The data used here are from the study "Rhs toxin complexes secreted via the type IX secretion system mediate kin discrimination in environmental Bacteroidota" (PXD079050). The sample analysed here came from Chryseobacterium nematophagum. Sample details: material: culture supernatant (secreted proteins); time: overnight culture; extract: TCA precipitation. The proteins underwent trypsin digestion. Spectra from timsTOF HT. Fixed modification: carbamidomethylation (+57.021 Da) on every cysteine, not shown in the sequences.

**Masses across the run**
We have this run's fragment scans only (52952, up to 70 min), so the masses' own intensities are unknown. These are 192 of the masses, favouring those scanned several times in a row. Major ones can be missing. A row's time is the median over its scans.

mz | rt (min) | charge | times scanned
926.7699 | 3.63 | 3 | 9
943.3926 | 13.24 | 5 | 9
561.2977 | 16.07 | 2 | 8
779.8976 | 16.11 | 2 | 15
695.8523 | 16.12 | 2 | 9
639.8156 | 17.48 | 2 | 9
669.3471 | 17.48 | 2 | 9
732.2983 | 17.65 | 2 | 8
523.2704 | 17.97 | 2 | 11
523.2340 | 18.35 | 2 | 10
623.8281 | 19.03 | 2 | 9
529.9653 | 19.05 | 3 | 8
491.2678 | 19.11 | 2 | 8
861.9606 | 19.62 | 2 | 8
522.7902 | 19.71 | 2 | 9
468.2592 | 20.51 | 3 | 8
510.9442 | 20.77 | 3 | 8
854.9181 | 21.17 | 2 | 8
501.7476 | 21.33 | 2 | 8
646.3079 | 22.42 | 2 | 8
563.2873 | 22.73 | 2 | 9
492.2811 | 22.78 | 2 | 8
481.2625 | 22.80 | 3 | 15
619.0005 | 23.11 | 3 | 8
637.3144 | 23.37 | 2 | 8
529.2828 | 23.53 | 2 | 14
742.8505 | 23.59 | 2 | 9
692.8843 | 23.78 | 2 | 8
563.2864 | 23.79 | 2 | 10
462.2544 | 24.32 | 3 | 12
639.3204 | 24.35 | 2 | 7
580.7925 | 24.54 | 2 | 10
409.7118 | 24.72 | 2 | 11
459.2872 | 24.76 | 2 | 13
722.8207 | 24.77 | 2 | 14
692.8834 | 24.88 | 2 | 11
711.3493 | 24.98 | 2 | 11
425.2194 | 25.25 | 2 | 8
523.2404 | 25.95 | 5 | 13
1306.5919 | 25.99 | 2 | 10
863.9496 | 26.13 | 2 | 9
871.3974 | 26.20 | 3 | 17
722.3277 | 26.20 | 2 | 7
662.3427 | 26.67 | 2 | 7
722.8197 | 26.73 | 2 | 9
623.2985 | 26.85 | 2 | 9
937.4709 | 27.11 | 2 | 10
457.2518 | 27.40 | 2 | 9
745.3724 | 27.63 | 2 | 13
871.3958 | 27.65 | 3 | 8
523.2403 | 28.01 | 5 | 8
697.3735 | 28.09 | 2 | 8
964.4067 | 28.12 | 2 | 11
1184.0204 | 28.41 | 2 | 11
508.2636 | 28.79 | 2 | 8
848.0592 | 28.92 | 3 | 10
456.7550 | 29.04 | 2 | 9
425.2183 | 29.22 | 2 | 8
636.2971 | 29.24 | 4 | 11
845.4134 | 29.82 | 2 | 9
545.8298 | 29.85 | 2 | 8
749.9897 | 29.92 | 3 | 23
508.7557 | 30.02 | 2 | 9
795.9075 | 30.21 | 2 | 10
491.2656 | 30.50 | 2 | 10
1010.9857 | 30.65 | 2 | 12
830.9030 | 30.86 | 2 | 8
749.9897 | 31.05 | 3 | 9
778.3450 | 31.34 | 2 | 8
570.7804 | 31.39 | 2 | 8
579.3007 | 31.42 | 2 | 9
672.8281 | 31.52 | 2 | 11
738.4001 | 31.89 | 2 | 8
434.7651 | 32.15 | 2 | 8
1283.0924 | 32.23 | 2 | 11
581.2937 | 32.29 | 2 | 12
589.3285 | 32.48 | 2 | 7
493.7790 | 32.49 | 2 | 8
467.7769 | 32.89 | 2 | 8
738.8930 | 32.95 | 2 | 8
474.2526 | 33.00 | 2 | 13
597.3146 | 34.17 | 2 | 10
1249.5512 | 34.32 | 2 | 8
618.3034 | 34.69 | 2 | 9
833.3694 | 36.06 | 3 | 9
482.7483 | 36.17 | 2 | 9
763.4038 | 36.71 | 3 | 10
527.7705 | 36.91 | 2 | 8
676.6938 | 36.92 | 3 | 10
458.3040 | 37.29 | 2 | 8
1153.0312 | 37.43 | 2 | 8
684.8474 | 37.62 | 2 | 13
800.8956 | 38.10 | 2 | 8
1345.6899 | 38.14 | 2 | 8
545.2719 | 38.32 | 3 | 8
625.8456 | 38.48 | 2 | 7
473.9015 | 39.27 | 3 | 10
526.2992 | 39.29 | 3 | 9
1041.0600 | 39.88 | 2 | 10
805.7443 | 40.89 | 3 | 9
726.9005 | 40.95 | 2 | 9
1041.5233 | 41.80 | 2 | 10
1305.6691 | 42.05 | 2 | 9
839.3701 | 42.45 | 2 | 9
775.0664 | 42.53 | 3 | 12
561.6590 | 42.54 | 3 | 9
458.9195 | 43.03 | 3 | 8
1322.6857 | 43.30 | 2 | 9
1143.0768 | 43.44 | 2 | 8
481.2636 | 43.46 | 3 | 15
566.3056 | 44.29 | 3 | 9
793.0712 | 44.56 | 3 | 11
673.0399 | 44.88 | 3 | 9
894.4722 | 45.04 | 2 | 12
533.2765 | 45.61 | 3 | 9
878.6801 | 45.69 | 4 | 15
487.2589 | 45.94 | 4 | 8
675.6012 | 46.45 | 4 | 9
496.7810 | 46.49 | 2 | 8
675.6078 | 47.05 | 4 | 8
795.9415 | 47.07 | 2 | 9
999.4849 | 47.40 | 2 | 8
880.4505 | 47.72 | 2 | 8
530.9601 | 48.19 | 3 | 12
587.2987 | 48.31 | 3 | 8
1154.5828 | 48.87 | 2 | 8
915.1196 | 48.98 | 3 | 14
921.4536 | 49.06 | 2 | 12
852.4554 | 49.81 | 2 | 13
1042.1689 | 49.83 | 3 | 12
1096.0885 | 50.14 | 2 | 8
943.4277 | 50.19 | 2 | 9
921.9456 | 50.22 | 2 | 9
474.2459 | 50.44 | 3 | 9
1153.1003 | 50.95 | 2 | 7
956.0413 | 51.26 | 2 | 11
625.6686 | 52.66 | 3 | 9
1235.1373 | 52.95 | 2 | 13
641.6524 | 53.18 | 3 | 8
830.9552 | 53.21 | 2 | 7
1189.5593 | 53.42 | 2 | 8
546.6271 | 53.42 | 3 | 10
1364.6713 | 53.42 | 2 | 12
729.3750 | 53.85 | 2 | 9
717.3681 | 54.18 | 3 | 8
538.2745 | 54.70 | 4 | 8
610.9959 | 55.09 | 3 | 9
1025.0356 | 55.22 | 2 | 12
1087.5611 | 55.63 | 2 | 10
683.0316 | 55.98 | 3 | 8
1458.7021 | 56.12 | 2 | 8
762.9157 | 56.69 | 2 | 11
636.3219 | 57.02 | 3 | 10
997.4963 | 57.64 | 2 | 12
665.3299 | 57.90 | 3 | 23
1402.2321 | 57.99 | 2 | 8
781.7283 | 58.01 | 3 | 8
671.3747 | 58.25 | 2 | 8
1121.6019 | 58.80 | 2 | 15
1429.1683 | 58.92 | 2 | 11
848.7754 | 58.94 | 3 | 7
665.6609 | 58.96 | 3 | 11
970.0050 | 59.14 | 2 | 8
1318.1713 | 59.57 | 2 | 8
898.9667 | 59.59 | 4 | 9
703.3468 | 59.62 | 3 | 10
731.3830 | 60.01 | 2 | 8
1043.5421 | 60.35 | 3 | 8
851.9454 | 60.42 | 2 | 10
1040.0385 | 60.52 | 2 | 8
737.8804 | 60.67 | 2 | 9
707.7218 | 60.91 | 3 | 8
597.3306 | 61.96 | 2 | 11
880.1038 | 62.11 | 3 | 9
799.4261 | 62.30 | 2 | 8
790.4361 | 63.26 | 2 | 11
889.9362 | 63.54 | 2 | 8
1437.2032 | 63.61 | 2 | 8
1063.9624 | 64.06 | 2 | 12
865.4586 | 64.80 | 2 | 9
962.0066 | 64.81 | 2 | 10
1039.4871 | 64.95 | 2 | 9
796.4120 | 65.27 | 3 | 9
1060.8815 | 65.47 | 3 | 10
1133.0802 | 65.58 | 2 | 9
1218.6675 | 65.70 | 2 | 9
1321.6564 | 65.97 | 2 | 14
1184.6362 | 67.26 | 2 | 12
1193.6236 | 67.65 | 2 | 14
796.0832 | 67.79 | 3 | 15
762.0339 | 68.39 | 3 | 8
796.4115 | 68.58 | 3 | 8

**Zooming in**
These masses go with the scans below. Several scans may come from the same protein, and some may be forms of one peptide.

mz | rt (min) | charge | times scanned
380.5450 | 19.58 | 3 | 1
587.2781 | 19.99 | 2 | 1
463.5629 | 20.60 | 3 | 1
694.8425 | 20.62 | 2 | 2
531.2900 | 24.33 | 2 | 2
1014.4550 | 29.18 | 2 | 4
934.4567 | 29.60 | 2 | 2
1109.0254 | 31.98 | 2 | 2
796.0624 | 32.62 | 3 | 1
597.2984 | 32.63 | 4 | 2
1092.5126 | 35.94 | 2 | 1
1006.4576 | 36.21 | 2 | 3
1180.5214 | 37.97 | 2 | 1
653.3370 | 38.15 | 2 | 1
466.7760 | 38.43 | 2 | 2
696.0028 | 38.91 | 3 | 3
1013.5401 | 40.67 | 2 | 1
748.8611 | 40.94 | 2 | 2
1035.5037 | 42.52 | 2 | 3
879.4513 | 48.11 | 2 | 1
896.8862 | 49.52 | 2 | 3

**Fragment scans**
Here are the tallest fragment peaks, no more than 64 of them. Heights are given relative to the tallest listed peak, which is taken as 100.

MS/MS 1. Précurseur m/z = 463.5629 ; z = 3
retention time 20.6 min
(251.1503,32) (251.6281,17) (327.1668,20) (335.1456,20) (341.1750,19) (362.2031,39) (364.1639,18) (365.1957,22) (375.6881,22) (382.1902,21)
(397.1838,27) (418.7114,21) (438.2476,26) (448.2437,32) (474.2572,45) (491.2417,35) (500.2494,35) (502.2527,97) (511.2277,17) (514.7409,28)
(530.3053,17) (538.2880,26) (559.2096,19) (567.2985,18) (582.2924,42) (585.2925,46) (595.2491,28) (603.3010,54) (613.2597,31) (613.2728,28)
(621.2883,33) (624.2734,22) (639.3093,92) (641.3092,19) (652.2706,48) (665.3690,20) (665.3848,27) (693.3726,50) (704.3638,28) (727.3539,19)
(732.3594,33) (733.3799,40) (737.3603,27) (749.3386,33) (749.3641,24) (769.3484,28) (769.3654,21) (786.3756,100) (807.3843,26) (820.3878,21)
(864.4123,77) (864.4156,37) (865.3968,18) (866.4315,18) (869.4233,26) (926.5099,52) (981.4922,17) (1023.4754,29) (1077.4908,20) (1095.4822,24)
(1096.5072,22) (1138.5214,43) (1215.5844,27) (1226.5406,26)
Call: HIGGHTFGGYSQK (very strong, 99%)
Protein: NAD(P)-dependent alcohol dehydrogenase (D1632_17115, A0A3M7L7U6)
Fragment annotation: 251.1503: b2; 251.6281: b5++; 362.2031: y3; 365.1957: b4; 375.6881: b7++; 474.2572: a5; 502.2527: b5; 582.2924: y5; 585.2925: b6-H2O; 603.3010: b6; 613.2728: b12-NH3++; 639.3093: y6; 732.3594: b7-H2O; 769.3484: y7-NH3; 786.3756: y7; 807.3843: b8; 864.4123: b9; 869.4233: y8-H2O; 1096.5072: b11-H2O; 1138.5214: y11

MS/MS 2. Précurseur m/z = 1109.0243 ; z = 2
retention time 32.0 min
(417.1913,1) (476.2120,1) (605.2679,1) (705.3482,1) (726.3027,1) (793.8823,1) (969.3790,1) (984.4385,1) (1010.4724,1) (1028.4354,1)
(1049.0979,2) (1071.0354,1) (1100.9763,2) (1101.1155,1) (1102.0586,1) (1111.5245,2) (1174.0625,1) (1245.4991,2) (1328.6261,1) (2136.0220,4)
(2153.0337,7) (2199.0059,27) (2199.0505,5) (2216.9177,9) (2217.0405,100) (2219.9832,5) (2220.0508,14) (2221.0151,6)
Call: QLGADHVIISTDDSQM(+15.99)EDVK (weak, 60%)
Protein: NAD(P)-dependent alcohol dehydrogenase (D1632_17115, A0A3M7L7U6), if the peptide is right
Fragment annotation: 605.2679: b6-NH3; 2217.0405: prec

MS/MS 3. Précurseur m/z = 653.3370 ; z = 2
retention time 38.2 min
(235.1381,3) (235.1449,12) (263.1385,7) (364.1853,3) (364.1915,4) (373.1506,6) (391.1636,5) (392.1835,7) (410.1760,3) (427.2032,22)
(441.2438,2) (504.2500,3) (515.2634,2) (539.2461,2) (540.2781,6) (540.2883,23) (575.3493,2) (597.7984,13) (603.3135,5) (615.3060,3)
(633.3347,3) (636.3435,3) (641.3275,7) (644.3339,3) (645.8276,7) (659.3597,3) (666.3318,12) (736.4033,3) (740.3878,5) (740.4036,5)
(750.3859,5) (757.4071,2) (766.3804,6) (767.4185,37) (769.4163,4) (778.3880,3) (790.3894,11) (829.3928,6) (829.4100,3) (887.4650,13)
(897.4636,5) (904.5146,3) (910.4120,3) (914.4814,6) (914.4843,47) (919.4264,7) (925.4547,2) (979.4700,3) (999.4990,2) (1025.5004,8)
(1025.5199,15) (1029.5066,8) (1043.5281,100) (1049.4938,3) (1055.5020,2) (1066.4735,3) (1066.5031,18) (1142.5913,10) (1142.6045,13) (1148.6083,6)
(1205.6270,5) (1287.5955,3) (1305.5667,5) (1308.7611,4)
Call: YVEFNLIHDR (very strong, 99%)
Protein: coproporphyrinogen oxidase (D1632_01570, A0A3M7LDT3)
Fragment annotation: 235.1449: a2; 263.1385: b2; 364.1853: a3; 373.1506: int(EFN-H2O); 391.1636: int(EFN); 392.1835: b3; 410.1760: y3-NH3; 427.2032: y3; 539.2461: b4; 540.2883: y4; 636.3435: y5-NH3; 644.3339: prec-H2O++; 750.3859: y6-NH3; 766.3804: b6; 767.4185: y6; 897.4636: y7-NH3; 914.4843: y7; 999.4990: b8-NH3; 1025.5199: y8-H2O; 1043.5281: y8; 1142.5913: y9

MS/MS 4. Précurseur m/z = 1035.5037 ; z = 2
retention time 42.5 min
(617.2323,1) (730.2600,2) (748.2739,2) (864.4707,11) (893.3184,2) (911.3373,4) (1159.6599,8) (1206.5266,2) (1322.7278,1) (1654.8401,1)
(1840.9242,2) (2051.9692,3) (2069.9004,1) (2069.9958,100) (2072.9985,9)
Call: NDWGGSMYPVVPGHEIVGR (strong, 90%)
Protein: NAD(P)-dependent alcohol dehydrogenase (D1632_17115, A0A3M7L7U6)
Fragment annotation: 617.2323: b6; 730.2600: b7-H2O; 748.2739: b7; 864.4707: y8; 893.3184: b8-H2O; 911.3373: b8; 1159.6599: y11; 1206.5266: b11; 1322.7278: y12; 1654.8401: y16; 1840.9242: y17; 2069.9958: prec

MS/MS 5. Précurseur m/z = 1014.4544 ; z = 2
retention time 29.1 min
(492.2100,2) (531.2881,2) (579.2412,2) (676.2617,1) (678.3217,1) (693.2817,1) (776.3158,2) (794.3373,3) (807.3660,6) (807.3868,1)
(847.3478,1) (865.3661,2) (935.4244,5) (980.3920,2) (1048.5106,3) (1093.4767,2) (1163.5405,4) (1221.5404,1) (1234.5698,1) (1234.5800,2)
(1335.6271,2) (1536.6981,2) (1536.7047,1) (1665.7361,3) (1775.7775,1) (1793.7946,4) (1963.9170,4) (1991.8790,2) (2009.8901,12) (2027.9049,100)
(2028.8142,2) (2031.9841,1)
Call: AYGAESNTADLQEM(+15.99)NIER (very strong, 99%)
Protein: NAD(P)-dependent alcohol dehydrogenase (D1632_17115, A0A3M7L7U6)
Fragment annotation: 492.2100: b5; 531.2881: y4; 579.2412: b6; 676.2617: b7-NH3; 678.3217: y5; 693.2817: b7; 776.3158: b8-H2O; 794.3373: b8; 807.3660: y6; 847.3478: b9-H2O; 865.3661: b9; 935.4244: y7; 980.3920: b10; 1048.5106: y8; 1093.4767: b11; 1163.5405: y9; 1221.5404: b12; 1234.5698: y10; 1335.6271: y11; 1536.6981: y13; 1665.7361: y14; 1775.7775: y16-H2O; 1793.7946: y16; 2027.9049: prec

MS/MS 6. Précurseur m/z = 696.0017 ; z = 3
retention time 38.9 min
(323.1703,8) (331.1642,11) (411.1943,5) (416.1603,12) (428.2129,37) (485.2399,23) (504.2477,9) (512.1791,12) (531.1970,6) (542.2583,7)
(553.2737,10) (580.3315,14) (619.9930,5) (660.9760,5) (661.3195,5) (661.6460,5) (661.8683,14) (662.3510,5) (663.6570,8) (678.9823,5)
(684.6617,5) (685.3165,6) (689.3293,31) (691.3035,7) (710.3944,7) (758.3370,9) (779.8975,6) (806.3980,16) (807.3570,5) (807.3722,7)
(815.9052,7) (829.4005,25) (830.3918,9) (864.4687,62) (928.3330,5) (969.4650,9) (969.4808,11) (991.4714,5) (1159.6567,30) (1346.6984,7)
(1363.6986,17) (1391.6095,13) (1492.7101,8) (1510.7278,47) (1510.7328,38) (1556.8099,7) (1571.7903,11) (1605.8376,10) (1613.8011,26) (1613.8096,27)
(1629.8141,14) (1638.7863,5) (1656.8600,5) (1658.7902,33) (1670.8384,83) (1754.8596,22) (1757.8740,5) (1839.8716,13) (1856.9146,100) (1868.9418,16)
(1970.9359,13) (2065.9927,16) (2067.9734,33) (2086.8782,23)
Against scan 4, the neutral mass is about 15.99 Da heavier. Recurring here: scan 4's y8 and y11. Moved by the same mass: that scan's y16 to 1670.8384, y17 to 1856.9146.
Call: NDWGGSM(+15.99)YPVVPGHEIVGR (strong, 90%)
Protein: NAD(P)-dependent alcohol dehydrogenase (D1632_17115, A0A3M7L7U6)
Fragment annotation: 416.1603: b3; 580.3315: y11++; 661.8683: y12++; 710.3944: y6; 864.4687: y8; 1159.6567: y11; 1556.8099: y14; 1613.8096: y15; 1670.8384: y16; 1839.8716: y17-NH3; 1856.9146: y17

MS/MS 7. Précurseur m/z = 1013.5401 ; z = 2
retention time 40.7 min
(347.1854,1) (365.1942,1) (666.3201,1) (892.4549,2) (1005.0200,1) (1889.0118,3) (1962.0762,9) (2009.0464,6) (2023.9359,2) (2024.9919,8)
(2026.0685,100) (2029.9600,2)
Call: HNIVSDIELIKM(+15.99)QDINK (strong, 90%)
Protein: NAD(P)-dependent alcohol dehydrogenase (D1632_17115, A0A3M7L7U6)
Fragment annotation: 347.1854: b3-H2O; 365.1942: b3; 666.3201: b6; 892.4549: y7; 1005.0200: prec-NH3++; 1889.0118: y16; 2026.0685: prec

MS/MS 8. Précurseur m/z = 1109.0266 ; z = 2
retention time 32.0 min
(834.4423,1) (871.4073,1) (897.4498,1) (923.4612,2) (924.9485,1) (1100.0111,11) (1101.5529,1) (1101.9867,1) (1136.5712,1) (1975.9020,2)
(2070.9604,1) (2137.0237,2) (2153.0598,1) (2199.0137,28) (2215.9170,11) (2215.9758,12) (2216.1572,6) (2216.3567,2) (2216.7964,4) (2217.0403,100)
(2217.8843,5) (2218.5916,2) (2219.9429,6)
Call: QLGADHVIISTDDSQM(+15.99)EDVK (weak, 60%)
Protein: NAD(P)-dependent alcohol dehydrogenase (D1632_17115, A0A3M7L7U6), if the peptide is right
Fragment annotation: 834.4423: b8; 1100.0111: prec-H2O++; 1975.9020: y18; 2070.9604: b19; 2217.0403: prec

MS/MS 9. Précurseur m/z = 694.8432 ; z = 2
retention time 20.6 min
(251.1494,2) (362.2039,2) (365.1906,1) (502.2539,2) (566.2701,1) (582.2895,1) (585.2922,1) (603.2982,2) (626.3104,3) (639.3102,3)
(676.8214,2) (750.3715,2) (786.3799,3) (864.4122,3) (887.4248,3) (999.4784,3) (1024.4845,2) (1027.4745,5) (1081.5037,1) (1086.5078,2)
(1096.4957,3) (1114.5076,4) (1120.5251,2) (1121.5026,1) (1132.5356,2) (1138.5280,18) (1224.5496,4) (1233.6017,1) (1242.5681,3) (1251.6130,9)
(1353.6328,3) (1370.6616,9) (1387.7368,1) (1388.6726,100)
The same neutral mass as scan 1, in a different charge state and at about the same time. Shared peaks include scan 1's b5, b6, b9, y3, y5, y6, y7 and y11.
Call: HIGGHTFGGYSQK (very strong, 99%)
Protein: NAD(P)-dependent alcohol dehydrogenase (D1632_17115, A0A3M7L7U6)
Fragment annotation: 251.1494: b2; 362.2039: y3; 365.1906: b4; 502.2539: b5; 582.2895: y5; 585.2922: b6-H2O; 603.2982: b6; 626.3104: y12++; 639.3102: y6; 750.3715: b7; 786.3799: y7; 864.4122: b9; 887.4248: y8; 999.4784: a10; 1024.4845: y9; 1027.4745: b10; 1081.5037: y10; 1086.5078: a11; 1096.4957: b11-H2O; 1114.5076: b11; 1120.5251: y11-H2O; 1121.5026: y11-NH3; 1138.5280: y11; 1224.5496: b12-H2O; 1233.6017: y12-H2O; 1242.5681: b12; 1251.6130: y12; 1388.6726: prec

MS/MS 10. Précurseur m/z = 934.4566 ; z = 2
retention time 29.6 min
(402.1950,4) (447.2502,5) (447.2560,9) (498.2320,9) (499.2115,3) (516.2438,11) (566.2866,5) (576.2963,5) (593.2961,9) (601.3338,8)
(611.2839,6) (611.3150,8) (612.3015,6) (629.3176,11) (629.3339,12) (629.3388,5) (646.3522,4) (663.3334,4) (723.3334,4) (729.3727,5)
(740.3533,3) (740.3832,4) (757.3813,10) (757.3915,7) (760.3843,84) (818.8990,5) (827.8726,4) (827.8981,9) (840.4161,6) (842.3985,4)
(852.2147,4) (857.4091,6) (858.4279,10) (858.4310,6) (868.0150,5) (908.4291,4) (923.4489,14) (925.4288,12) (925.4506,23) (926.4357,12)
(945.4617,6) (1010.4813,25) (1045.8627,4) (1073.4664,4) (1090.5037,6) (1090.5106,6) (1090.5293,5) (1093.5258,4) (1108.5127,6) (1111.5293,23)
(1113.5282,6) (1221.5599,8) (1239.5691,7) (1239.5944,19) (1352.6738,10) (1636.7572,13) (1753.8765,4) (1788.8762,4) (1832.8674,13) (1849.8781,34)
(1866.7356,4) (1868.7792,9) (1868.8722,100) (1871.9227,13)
Call: NVSNTLQTSYPSESNVK (very strong, 99%)
Protein: Peptidase M28 (D1632_10205, A0A3M7LB14)
Fragment annotation: 447.2560: y4; 498.2320: b5-H2O; 499.2115: b5-NH3; 516.2438: b5; 576.2963: y5; 601.3338: a6; 611.2839: y11-H2O++; 611.3150: b6-H2O; 612.3015: b6-NH3; 629.3176: b6; 663.3334: y6; 740.3533: b7-NH3; 757.3813: b7; 760.3843: y7; 818.8990: y15-H2O++; 827.8981: y15++; 840.4161: b8-H2O; 858.4310: b8; 923.4489: y8; 925.4506: prec-H2O++; 945.4617: b9; 1010.4813: y9; 1090.5106: b10-H2O; 1093.5258: y10-H2O; 1108.5127: b10; 1111.5293: y10; 1221.5599: y11-H2O; 1239.5944: y11; 1352.6738: y12; 1636.7572: y15-H2O; 1753.8765: y16

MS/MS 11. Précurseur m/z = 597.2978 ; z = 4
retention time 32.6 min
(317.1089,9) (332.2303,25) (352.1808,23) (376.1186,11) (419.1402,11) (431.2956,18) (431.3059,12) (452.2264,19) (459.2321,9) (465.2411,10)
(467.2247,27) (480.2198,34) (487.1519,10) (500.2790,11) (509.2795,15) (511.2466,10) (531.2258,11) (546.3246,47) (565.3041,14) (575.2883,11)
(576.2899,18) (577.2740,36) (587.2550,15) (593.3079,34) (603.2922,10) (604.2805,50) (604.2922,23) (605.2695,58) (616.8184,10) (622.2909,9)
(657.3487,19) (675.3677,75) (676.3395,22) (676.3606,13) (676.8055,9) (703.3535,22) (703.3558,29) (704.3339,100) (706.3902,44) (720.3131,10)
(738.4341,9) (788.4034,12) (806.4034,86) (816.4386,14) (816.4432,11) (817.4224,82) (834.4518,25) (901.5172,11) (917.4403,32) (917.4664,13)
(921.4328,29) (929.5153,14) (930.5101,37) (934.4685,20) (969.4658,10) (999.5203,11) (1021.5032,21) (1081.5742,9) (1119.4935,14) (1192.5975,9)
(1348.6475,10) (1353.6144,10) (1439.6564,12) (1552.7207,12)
Call: QLGADHVIISTDDSQMEDVKGK (very strong, 99%)
Protein: NAD(P)-dependent alcohol dehydrogenase (D1632_17115, A0A3M7L7U6)
Fragment annotation: 332.2303: y3; 352.1808: b7-H2O++; 376.1186: int(MED); 419.1402: int(STDD); 431.2956: y4; 459.2321: y8-NH3++; 467.2247: b5-H2O; 509.2795: b10-NH3++; 511.2466: y9++; 546.3246: y5; 604.2805: b6-H2O; 605.2695: b6-NH3; 616.8184: b12-H2O++; 622.2909: b6; 657.3487: y6-H2O; 675.3677: y6; 676.8055: y12++; 703.3535: b7-H2O; 704.3339: b7-NH3; 720.3131: y13++; 788.4034: y7-H2O; 806.4034: y7; 816.4386: b8-H2O; 817.4224: b8-NH3; 834.4518: b8; 917.4403: y8-NH3; 929.5153: b9-H2O; 930.5101: b9-NH3; 934.4685: y8; 1021.5032: y9; 1119.4935: y10-NH3; 1348.6475: b13-NH3; 1439.6564: y13; 1552.7207: y14

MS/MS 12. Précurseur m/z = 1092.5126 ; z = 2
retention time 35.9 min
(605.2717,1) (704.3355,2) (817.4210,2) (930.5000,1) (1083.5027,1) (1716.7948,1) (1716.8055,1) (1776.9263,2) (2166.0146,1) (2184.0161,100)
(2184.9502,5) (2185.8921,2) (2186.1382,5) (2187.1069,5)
Call: (-17.03)-QLGADHVIISTDDSQMEDVK (strong, 90%)
Protein: NAD(P)-dependent alcohol dehydrogenase (D1632_17115, A0A3M7L7U6)
Fragment annotation: 605.2717: b6; 704.3355: b7; 817.4210: b8; 930.5000: b9; 1083.5027: prec-H2O++; 1716.8055: y15; 2184.0161: prec

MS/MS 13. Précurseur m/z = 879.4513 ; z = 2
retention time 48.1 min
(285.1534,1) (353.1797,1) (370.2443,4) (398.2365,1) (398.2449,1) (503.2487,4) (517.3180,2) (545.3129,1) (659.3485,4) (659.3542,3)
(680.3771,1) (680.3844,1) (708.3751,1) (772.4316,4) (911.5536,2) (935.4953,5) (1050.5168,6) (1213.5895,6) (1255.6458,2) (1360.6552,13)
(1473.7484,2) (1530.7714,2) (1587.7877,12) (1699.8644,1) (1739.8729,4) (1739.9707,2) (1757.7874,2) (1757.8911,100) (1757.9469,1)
Call: GIGGIFYDYIRPDSGK (very strong, 99%)
Protein: coproporphyrinogen oxidase (D1632_01570, A0A3M7LDT3)
Fragment annotation: 285.1534: b4; 370.2443: a5; 398.2365: b5; 503.2487: y5; 517.3180: a6; 545.3129: b6; 659.3485: y6; 680.3771: a7; 708.3751: b7; 772.4316: y7; 935.4953: y8; 1050.5168: y9; 1213.5895: y10; 1255.6458: b11; 1360.6552: y11; 1473.7484: y12; 1530.7714: y13; 1587.7877: y14; 1757.8911: prec

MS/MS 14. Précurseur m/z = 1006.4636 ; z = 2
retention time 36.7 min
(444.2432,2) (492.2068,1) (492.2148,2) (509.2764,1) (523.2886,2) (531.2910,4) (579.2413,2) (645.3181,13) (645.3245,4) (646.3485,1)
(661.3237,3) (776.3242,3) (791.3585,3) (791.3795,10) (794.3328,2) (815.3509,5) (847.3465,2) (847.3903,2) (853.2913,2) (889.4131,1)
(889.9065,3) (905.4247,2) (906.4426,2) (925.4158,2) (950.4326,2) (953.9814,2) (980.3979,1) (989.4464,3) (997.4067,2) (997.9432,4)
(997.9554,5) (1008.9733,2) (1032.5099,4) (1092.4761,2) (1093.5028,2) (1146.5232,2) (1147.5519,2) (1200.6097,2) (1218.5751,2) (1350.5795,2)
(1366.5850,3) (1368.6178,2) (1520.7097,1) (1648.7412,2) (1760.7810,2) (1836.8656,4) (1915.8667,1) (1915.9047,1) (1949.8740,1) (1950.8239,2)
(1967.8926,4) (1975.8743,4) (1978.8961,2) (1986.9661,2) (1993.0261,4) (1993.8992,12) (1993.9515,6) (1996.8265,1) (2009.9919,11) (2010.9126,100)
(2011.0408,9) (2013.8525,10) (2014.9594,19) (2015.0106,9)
Compared with scan 5, the neutral mass is about 15.98 Da lighter. Shared peaks include that scan's b5, b6, b8, b10 and y4. Shifted by that mass: scan 5's y6 to 791.3795, y8 to 1032.5099, y9 to 1147.5519, y10 to 1218.5751, y13 to 1520.7097.
Call: AYGAESNTADLQEMNIER (strong, 90%)
Protein: NAD(P)-dependent alcohol dehydrogenase (D1632_17115, A0A3M7L7U6)
Fragment annotation: 492.2068: b5; 531.2910: y4; 579.2413: b6; 776.3242: b8-H2O; 791.3795: y6; 794.3328: b8; 847.3465: b9-H2O; 889.4131: y16++; 980.3979: b10; 997.9432: prec-NH3++; 1032.5099: y8; 1147.5519: y9; 1218.5751: y10; 1350.5795: b13; 1520.7097: y13; 1760.7810: y16-NH3

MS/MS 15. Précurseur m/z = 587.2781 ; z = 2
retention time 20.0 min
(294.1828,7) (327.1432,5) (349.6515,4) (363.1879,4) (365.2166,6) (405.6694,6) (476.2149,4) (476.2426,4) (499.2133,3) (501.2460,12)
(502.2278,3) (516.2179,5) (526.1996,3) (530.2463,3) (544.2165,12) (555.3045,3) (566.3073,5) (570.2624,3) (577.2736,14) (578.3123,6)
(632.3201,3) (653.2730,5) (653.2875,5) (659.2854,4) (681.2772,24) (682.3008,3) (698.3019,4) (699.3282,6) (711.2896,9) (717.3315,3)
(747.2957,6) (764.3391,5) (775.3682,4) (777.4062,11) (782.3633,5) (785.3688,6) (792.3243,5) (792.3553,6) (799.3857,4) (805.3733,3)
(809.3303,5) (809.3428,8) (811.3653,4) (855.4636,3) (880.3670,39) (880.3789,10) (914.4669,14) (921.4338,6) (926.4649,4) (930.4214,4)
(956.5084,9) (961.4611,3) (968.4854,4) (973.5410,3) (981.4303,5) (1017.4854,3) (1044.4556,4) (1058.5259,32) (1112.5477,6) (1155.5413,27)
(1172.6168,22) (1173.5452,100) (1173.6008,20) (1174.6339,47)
Call: DGSHFHQAFK (very strong, 99%)
Protein: coproporphyrinogen oxidase (D1632_01570, A0A3M7LDT3)
Fragment annotation: 294.1828: y2; 365.2166: y3; 476.2426: y4-NH3; 501.2460: y8++; 516.2179: a5; 526.1996: b5-H2O; 544.2165: b5; 681.2772: b6; 777.4062: y6; 809.3303: b7; 880.3670: b8; 914.4669: y7; 1058.5259: y9; 1173.5452: prec

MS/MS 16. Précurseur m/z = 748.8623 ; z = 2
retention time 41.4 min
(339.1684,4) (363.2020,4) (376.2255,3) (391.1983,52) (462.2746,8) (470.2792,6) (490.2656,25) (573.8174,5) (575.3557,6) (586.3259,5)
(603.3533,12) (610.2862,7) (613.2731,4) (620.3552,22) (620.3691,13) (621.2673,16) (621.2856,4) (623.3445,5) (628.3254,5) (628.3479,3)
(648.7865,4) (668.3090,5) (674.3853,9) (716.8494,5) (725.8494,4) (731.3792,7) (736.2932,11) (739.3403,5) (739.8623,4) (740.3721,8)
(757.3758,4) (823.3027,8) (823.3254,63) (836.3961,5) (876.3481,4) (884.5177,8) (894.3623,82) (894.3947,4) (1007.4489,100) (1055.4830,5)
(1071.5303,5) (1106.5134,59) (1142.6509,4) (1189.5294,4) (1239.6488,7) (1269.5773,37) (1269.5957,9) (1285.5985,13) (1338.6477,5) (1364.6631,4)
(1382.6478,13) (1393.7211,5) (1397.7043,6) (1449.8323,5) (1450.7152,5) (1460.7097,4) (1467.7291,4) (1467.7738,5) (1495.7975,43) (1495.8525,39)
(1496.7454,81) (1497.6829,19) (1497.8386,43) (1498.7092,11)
Call: NLYVIASDEMEGR (very strong, 99%)
Protein: Peptidase M28 (D1632_10205, A0A3M7LB14)
Fragment annotation: 363.2020: a3; 376.2255: int(LYV); 391.1983: b3; 462.2746: a4; 490.2656: b4; 575.3557: a5; 586.3259: b5-NH3; 603.3533: b5; 621.2673: y5; 674.3853: b6; 736.2932: y6; 823.3254: y7; 876.3481: y8-H2O; 894.3623: y8; 1007.4489: y9; 1106.5134: y10; 1269.5773: y11; 1364.6631: y12-H2O

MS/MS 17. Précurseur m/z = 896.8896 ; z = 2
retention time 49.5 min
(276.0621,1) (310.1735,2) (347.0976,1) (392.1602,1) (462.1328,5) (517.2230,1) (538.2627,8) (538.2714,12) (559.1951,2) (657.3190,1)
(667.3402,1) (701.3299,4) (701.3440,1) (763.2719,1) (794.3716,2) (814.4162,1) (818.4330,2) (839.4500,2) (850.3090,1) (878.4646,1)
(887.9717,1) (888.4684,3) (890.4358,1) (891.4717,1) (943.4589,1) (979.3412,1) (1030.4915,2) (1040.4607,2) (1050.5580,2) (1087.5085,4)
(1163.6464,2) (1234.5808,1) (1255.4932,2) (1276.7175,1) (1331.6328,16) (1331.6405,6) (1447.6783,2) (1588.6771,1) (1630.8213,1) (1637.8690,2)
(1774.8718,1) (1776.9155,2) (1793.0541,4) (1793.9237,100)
Call: DACDPFGSELYPMYK (very strong, 99%)
Protein: coproporphyrinogen oxidase (D1632_01570, A0A3M7LDT3)
Fragment annotation: 310.1735: y2; 347.0976: b3; 462.1328: b4; 538.2714: y4; 657.3190: y11-H2O++; 701.3299: y5; 763.2719: b7; 814.4162: y6; 850.3090: b8; 943.4589: y7; 979.3412: b9; 1030.4915: y8; 1087.5085: y9; 1234.5808: y10; 1255.4932: b11; 1331.6328: y11; 1588.6771: y13-H2O

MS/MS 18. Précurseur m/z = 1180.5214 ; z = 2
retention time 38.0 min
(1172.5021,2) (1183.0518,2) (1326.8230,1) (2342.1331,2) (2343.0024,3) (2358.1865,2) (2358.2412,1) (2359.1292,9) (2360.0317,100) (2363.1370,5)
Call: HDLEQYCLNGFTGTYNGQDK (weak, 60%)
Protein: NAD(P)-dependent alcohol dehydrogenase (D1632_17115, A0A3M7L7U6), if the peptide is right
Fragment annotation: 2360.0317: prec

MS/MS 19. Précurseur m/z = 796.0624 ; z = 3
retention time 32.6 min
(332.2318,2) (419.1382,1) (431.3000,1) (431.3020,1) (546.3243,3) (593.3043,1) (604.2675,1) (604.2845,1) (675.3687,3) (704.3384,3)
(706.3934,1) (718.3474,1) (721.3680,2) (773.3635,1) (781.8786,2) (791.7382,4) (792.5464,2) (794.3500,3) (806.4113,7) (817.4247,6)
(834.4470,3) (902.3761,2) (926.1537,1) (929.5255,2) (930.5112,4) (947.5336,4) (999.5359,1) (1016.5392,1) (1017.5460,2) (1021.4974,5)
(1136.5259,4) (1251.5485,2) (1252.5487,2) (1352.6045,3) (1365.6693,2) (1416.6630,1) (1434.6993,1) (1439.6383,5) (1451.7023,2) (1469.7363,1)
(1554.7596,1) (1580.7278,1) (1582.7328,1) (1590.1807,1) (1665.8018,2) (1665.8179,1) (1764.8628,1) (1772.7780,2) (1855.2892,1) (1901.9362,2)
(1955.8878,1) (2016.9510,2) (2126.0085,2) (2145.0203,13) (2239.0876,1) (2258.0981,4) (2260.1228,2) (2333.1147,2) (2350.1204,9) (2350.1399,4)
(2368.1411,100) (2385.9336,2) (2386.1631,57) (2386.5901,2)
Same neutral mass as scan 11, at another charge and at about the same time. Recurring here: scan 11's b8, y3, y4, y5, y6, y7, y9 and y13.
Call: QLGADHVIISTDDSQMEDVKGK (very strong, 99%)
Protein: NAD(P)-dependent alcohol dehydrogenase (D1632_17115, A0A3M7L7U6)
Fragment annotation: 332.2318: y3; 431.3000: y4; 546.3243: y5; 604.2845: b6-H2O; 675.3687: y6; 704.3384: b7-NH3; 718.3474: b14-NH3++; 721.3680: b7; 781.8786: b15-H2O++; 806.4113: y7; 817.4247: b8-NH3; 834.4470: b8; 929.5255: b9-H2O; 930.5112: b9-NH3; 947.5336: b9; 1017.5460: b10-NH3; 1021.4974: y9; 1136.5259: y10; 1251.5485: y11; 1252.5487: y11 M+1; 1352.6045: y12; 1365.6693: b13; 1434.6993: b14-H2O; 1439.6383: y13; 1665.8018: y15; 1764.8628: y16; 1901.9362: y17; 1955.8878: b18; 2016.9510: y18; 2145.0203: y20; 2258.0981: y21; 2386.1631: prec

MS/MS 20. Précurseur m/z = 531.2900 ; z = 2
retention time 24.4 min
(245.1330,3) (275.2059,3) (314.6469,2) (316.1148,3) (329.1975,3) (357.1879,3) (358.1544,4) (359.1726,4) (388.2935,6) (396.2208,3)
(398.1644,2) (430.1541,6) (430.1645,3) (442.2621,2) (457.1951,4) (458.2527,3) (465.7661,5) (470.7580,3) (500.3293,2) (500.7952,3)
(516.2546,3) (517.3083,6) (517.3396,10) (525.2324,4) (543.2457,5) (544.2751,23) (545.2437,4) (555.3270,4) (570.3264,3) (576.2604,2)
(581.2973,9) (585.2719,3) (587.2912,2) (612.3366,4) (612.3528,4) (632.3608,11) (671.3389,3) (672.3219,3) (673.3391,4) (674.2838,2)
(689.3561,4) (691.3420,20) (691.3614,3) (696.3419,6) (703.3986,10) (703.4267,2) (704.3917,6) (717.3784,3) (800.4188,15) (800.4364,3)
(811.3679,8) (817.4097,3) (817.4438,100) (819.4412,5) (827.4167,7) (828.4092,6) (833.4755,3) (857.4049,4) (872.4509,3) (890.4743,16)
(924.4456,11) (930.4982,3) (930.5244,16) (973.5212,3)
Call: MINADELKK (very strong, 99%)
Protein: Peptidase M28 (D1632_10205, A0A3M7LB14)
Fragment annotation: 245.1330: b2; 275.2059: y2; 316.1148: int(ADE); 359.1726: b3; 388.2935: y3; 430.1541: int(NADE); 465.7661: y8++; 517.3396: y4; 545.2437: b5; 632.3608: y5; 674.2838: b6; 703.3986: y6; 800.4188: y7-NH3; 817.4438: y7; 930.5244: y8
Likely also present: GLAKFPDNAK, charge 2, m/z 530.80; its peaks: 544.2751: y5; 691.3420: y6; 819.4412: y7; 890.4743: y8

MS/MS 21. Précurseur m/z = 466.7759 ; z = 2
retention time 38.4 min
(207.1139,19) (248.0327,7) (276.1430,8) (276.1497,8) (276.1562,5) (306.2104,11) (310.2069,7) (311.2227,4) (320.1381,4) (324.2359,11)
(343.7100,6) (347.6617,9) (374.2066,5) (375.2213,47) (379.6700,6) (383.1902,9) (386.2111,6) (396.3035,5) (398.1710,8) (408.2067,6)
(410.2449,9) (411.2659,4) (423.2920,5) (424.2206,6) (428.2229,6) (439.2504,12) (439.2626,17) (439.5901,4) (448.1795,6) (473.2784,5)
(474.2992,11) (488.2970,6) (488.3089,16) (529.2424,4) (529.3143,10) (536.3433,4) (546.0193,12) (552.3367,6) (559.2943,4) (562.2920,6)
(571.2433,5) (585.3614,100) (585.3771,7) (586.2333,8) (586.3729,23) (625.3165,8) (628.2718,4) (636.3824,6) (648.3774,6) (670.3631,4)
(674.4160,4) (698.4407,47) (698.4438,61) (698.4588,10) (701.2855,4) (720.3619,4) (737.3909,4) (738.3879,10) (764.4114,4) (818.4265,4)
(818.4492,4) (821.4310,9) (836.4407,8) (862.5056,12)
Call: AYLPLVEK (very strong, 98%)
Protein: coproporphyrinogen oxidase (D1632_01570, A0A3M7LDT3)
Fragment annotation: 207.1139: a2; 276.1562: y2; 374.2066: int(YLP); 375.2213: y3; 488.3089: y4; 585.3614: y5; 698.4438: y6

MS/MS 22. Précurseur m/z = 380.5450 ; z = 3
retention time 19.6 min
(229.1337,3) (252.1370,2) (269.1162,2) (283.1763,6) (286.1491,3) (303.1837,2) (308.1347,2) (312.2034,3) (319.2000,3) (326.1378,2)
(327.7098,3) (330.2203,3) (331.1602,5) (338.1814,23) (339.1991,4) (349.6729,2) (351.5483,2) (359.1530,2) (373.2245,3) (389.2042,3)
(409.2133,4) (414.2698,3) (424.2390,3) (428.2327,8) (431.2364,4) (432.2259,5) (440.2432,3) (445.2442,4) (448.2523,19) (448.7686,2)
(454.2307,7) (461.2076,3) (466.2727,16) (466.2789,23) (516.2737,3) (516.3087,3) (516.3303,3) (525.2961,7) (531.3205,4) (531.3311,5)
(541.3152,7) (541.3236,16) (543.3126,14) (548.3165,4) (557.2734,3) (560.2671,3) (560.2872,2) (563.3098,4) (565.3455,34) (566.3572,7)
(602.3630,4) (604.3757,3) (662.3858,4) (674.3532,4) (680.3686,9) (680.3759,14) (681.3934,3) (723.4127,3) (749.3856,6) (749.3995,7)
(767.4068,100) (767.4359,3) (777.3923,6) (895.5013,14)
Call: MLKSDVKYR (very strong, 99%)
Protein: NAD(P)-dependent alcohol dehydrogenase (D1632_17115, A0A3M7L7U6)
Fragment annotation: 283.1763: y4++; 331.1602: int(KSD); 338.1814: y2; 373.2245: b3; 448.2523: y7++; 466.2789: y3; 548.3165: y4-NH3; 557.2734: b5-H2O; 565.3455: y4; 674.3532: b6; 680.3759: y5; 749.3995: y6-H2O; 767.4068: y6; 895.5013: y7

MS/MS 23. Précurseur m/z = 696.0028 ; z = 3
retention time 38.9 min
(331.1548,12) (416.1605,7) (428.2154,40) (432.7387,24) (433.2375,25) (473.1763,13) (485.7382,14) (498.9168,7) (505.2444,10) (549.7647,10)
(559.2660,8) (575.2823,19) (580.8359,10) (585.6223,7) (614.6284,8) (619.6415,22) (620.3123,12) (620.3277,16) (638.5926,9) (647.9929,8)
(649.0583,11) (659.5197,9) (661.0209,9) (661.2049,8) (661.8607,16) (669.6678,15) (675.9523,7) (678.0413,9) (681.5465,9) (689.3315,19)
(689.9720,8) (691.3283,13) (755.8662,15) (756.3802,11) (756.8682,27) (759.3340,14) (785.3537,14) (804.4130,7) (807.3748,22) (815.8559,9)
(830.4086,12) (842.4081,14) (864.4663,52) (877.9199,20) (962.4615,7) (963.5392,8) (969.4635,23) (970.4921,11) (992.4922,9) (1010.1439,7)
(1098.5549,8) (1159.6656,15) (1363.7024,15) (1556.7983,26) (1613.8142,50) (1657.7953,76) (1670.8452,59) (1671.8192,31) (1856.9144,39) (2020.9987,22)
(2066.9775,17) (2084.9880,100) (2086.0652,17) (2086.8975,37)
Same precursor as scan 6 and at about the same time. Recurring here: that scan's b3, y8, y11, y12++, y14, y15, y16 and y17.
Call: NDWGGSM(+15.99)YPVVPGHEIVGR (strong, 90%)
Protein: NAD(P)-dependent alcohol dehydrogenase (D1632_17115, A0A3M7L7U6)
Fragment annotation: 416.1605: b3; 432.7387: y8++; 433.2375: y8++ M+1; 473.1763: b4; 619.6415: y17+++; 661.8607: y12++; 864.4663: y8; 963.5392: y9; 1159.6656: y11; 1556.7983: y14; 1613.8142: y15; 1670.8452: y16; 1856.9144: y17

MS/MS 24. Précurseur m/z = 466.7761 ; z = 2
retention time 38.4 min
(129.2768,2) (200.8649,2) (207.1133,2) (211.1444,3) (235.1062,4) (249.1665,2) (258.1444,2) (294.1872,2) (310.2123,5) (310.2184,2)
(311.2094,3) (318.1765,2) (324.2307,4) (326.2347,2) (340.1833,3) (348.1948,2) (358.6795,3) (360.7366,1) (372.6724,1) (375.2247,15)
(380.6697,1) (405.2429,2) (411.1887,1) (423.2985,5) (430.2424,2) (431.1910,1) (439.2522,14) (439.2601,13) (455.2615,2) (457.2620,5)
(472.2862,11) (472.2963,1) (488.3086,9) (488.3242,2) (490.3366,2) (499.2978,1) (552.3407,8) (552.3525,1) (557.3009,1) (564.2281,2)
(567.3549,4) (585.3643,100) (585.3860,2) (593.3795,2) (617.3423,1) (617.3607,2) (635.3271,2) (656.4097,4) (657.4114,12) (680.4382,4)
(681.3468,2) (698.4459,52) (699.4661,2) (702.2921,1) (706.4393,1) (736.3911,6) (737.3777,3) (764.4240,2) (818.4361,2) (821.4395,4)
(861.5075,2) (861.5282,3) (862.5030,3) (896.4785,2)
The same precursor as scan 21 and at about the same time. Recurring here: that scan's y3, y4, y5 and y6.
Call: AYLPLVEK (very strong, 99%)
Protein: coproporphyrinogen oxidase (D1632_01570, A0A3M7LDT3)
Fragment annotation: 207.1133: a2; 211.1444: int(LP); 235.1062: b2; 258.1444: y2-H2O; 310.2123: int(PLV); 324.2307: int(LPL); 348.1948: b3; 375.2247: y3; 423.2985: int(LPLV); 439.2522: int(PLVE); 488.3086: y4; 567.3549: y5-H2O; 585.3643: y5; 680.4382: y6-H2O; 698.4459: y6; 861.5075: y7

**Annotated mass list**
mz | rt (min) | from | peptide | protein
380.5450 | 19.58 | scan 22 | MLKSDVKYR | NAD(P)-dependent alcohol dehydrogenase (A0A3M7L7U6)
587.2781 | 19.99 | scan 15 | DGSHFHQAFK | coproporphyrinogen oxidase (A0A3M7LDT3)
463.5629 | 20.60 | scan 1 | HIGGHTFGGYSQK | NAD(P)-dependent alcohol dehydrogenase (A0A3M7L7U6)
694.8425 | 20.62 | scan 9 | HIGGHTFGGYSQK | NAD(P)-dependent alcohol dehydrogenase (A0A3M7L7U6)
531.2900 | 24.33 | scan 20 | MINADELKK | Peptidase M28 (A0A3M7LB14)
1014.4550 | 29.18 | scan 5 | AYGAESNTADLQEM(+15.99)NIER | NAD(P)-dependent alcohol dehydrogenase (A0A3M7L7U6)
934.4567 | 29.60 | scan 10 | NVSNTLQTSYPSESNVK | Peptidase M28 (A0A3M7LB14)
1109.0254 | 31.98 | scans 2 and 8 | QLGADHVIISTDDSQM(+15.99)EDVK (uncertain) | NAD(P)-dependent alcohol dehydrogenase (A0A3M7L7U6), if the peptide is right
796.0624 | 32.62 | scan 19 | QLGADHVIISTDDSQMEDVKGK | NAD(P)-dependent alcohol dehydrogenase (A0A3M7L7U6)
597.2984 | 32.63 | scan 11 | QLGADHVIISTDDSQMEDVKGK | NAD(P)-dependent alcohol dehydrogenase (A0A3M7L7U6)
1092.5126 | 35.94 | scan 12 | (-17.03)-QLGADHVIISTDDSQMEDVK | NAD(P)-dependent alcohol dehydrogenase (A0A3M7L7U6)
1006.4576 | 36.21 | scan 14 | AYGAESNTADLQEMNIER | NAD(P)-dependent alcohol dehydrogenase (A0A3M7L7U6)
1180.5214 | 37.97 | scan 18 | HDLEQYCLNGFTGTYNGQDK (uncertain) | NAD(P)-dependent alcohol dehydrogenase (A0A3M7L7U6), if the peptide is right
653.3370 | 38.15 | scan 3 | YVEFNLIHDR | coproporphyrinogen oxidase (A0A3M7LDT3)
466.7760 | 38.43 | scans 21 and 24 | AYLPLVEK | coproporphyrinogen oxidase (A0A3M7LDT3)
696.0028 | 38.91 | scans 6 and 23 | NDWGGSM(+15.99)YPVVPGHEIVGR | NAD(P)-dependent alcohol dehydrogenase (A0A3M7L7U6)
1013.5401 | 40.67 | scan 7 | HNIVSDIELIKM(+15.99)QDINK | NAD(P)-dependent alcohol dehydrogenase (A0A3M7L7U6)
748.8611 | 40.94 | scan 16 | NLYVIASDEMEGR | Peptidase M28 (A0A3M7LB14)
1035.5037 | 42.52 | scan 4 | NDWGGSMYPVVPGHEIVGR | NAD(P)-dependent alcohol dehydrogenase (A0A3M7L7U6)
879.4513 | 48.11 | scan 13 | GIGGIFYDYIRPDSGK | coproporphyrinogen oxidase (A0A3M7LDT3)
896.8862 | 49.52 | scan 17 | DACDPFGSELYPMYK | coproporphyrinogen oxidase (A0A3M7LDT3)

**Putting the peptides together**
- Scans 1, 4, 5, 6, 7, 9, 11, 12, 14, 19, 22 and 23: 7 peptides of NAD(P)-dependent alcohol dehydrogenase (D1632_17115, A0A3M7L7U6). These scans cover residues 8-25, 52-70, 124-136, 219-240, 314-330 and 335-343 of its 351 residues. Scans 2, 8 and 18 may belong here too.
- Scans 3, 13, 15, 17, 21 and 24: 5 peptides of coproporphyrinogen oxidase (D1632_01570, A0A3M7LDT3). These scans cover residues 139-163, 181-196, 215-222 and 243-252 of its 304 residues.
- Scans 10, 16 and 20: 3 peptides of Peptidase M28 (D1632_10205, A0A3M7LB14). These scans cover residues 21-37 and 48-69 of its 349 residues.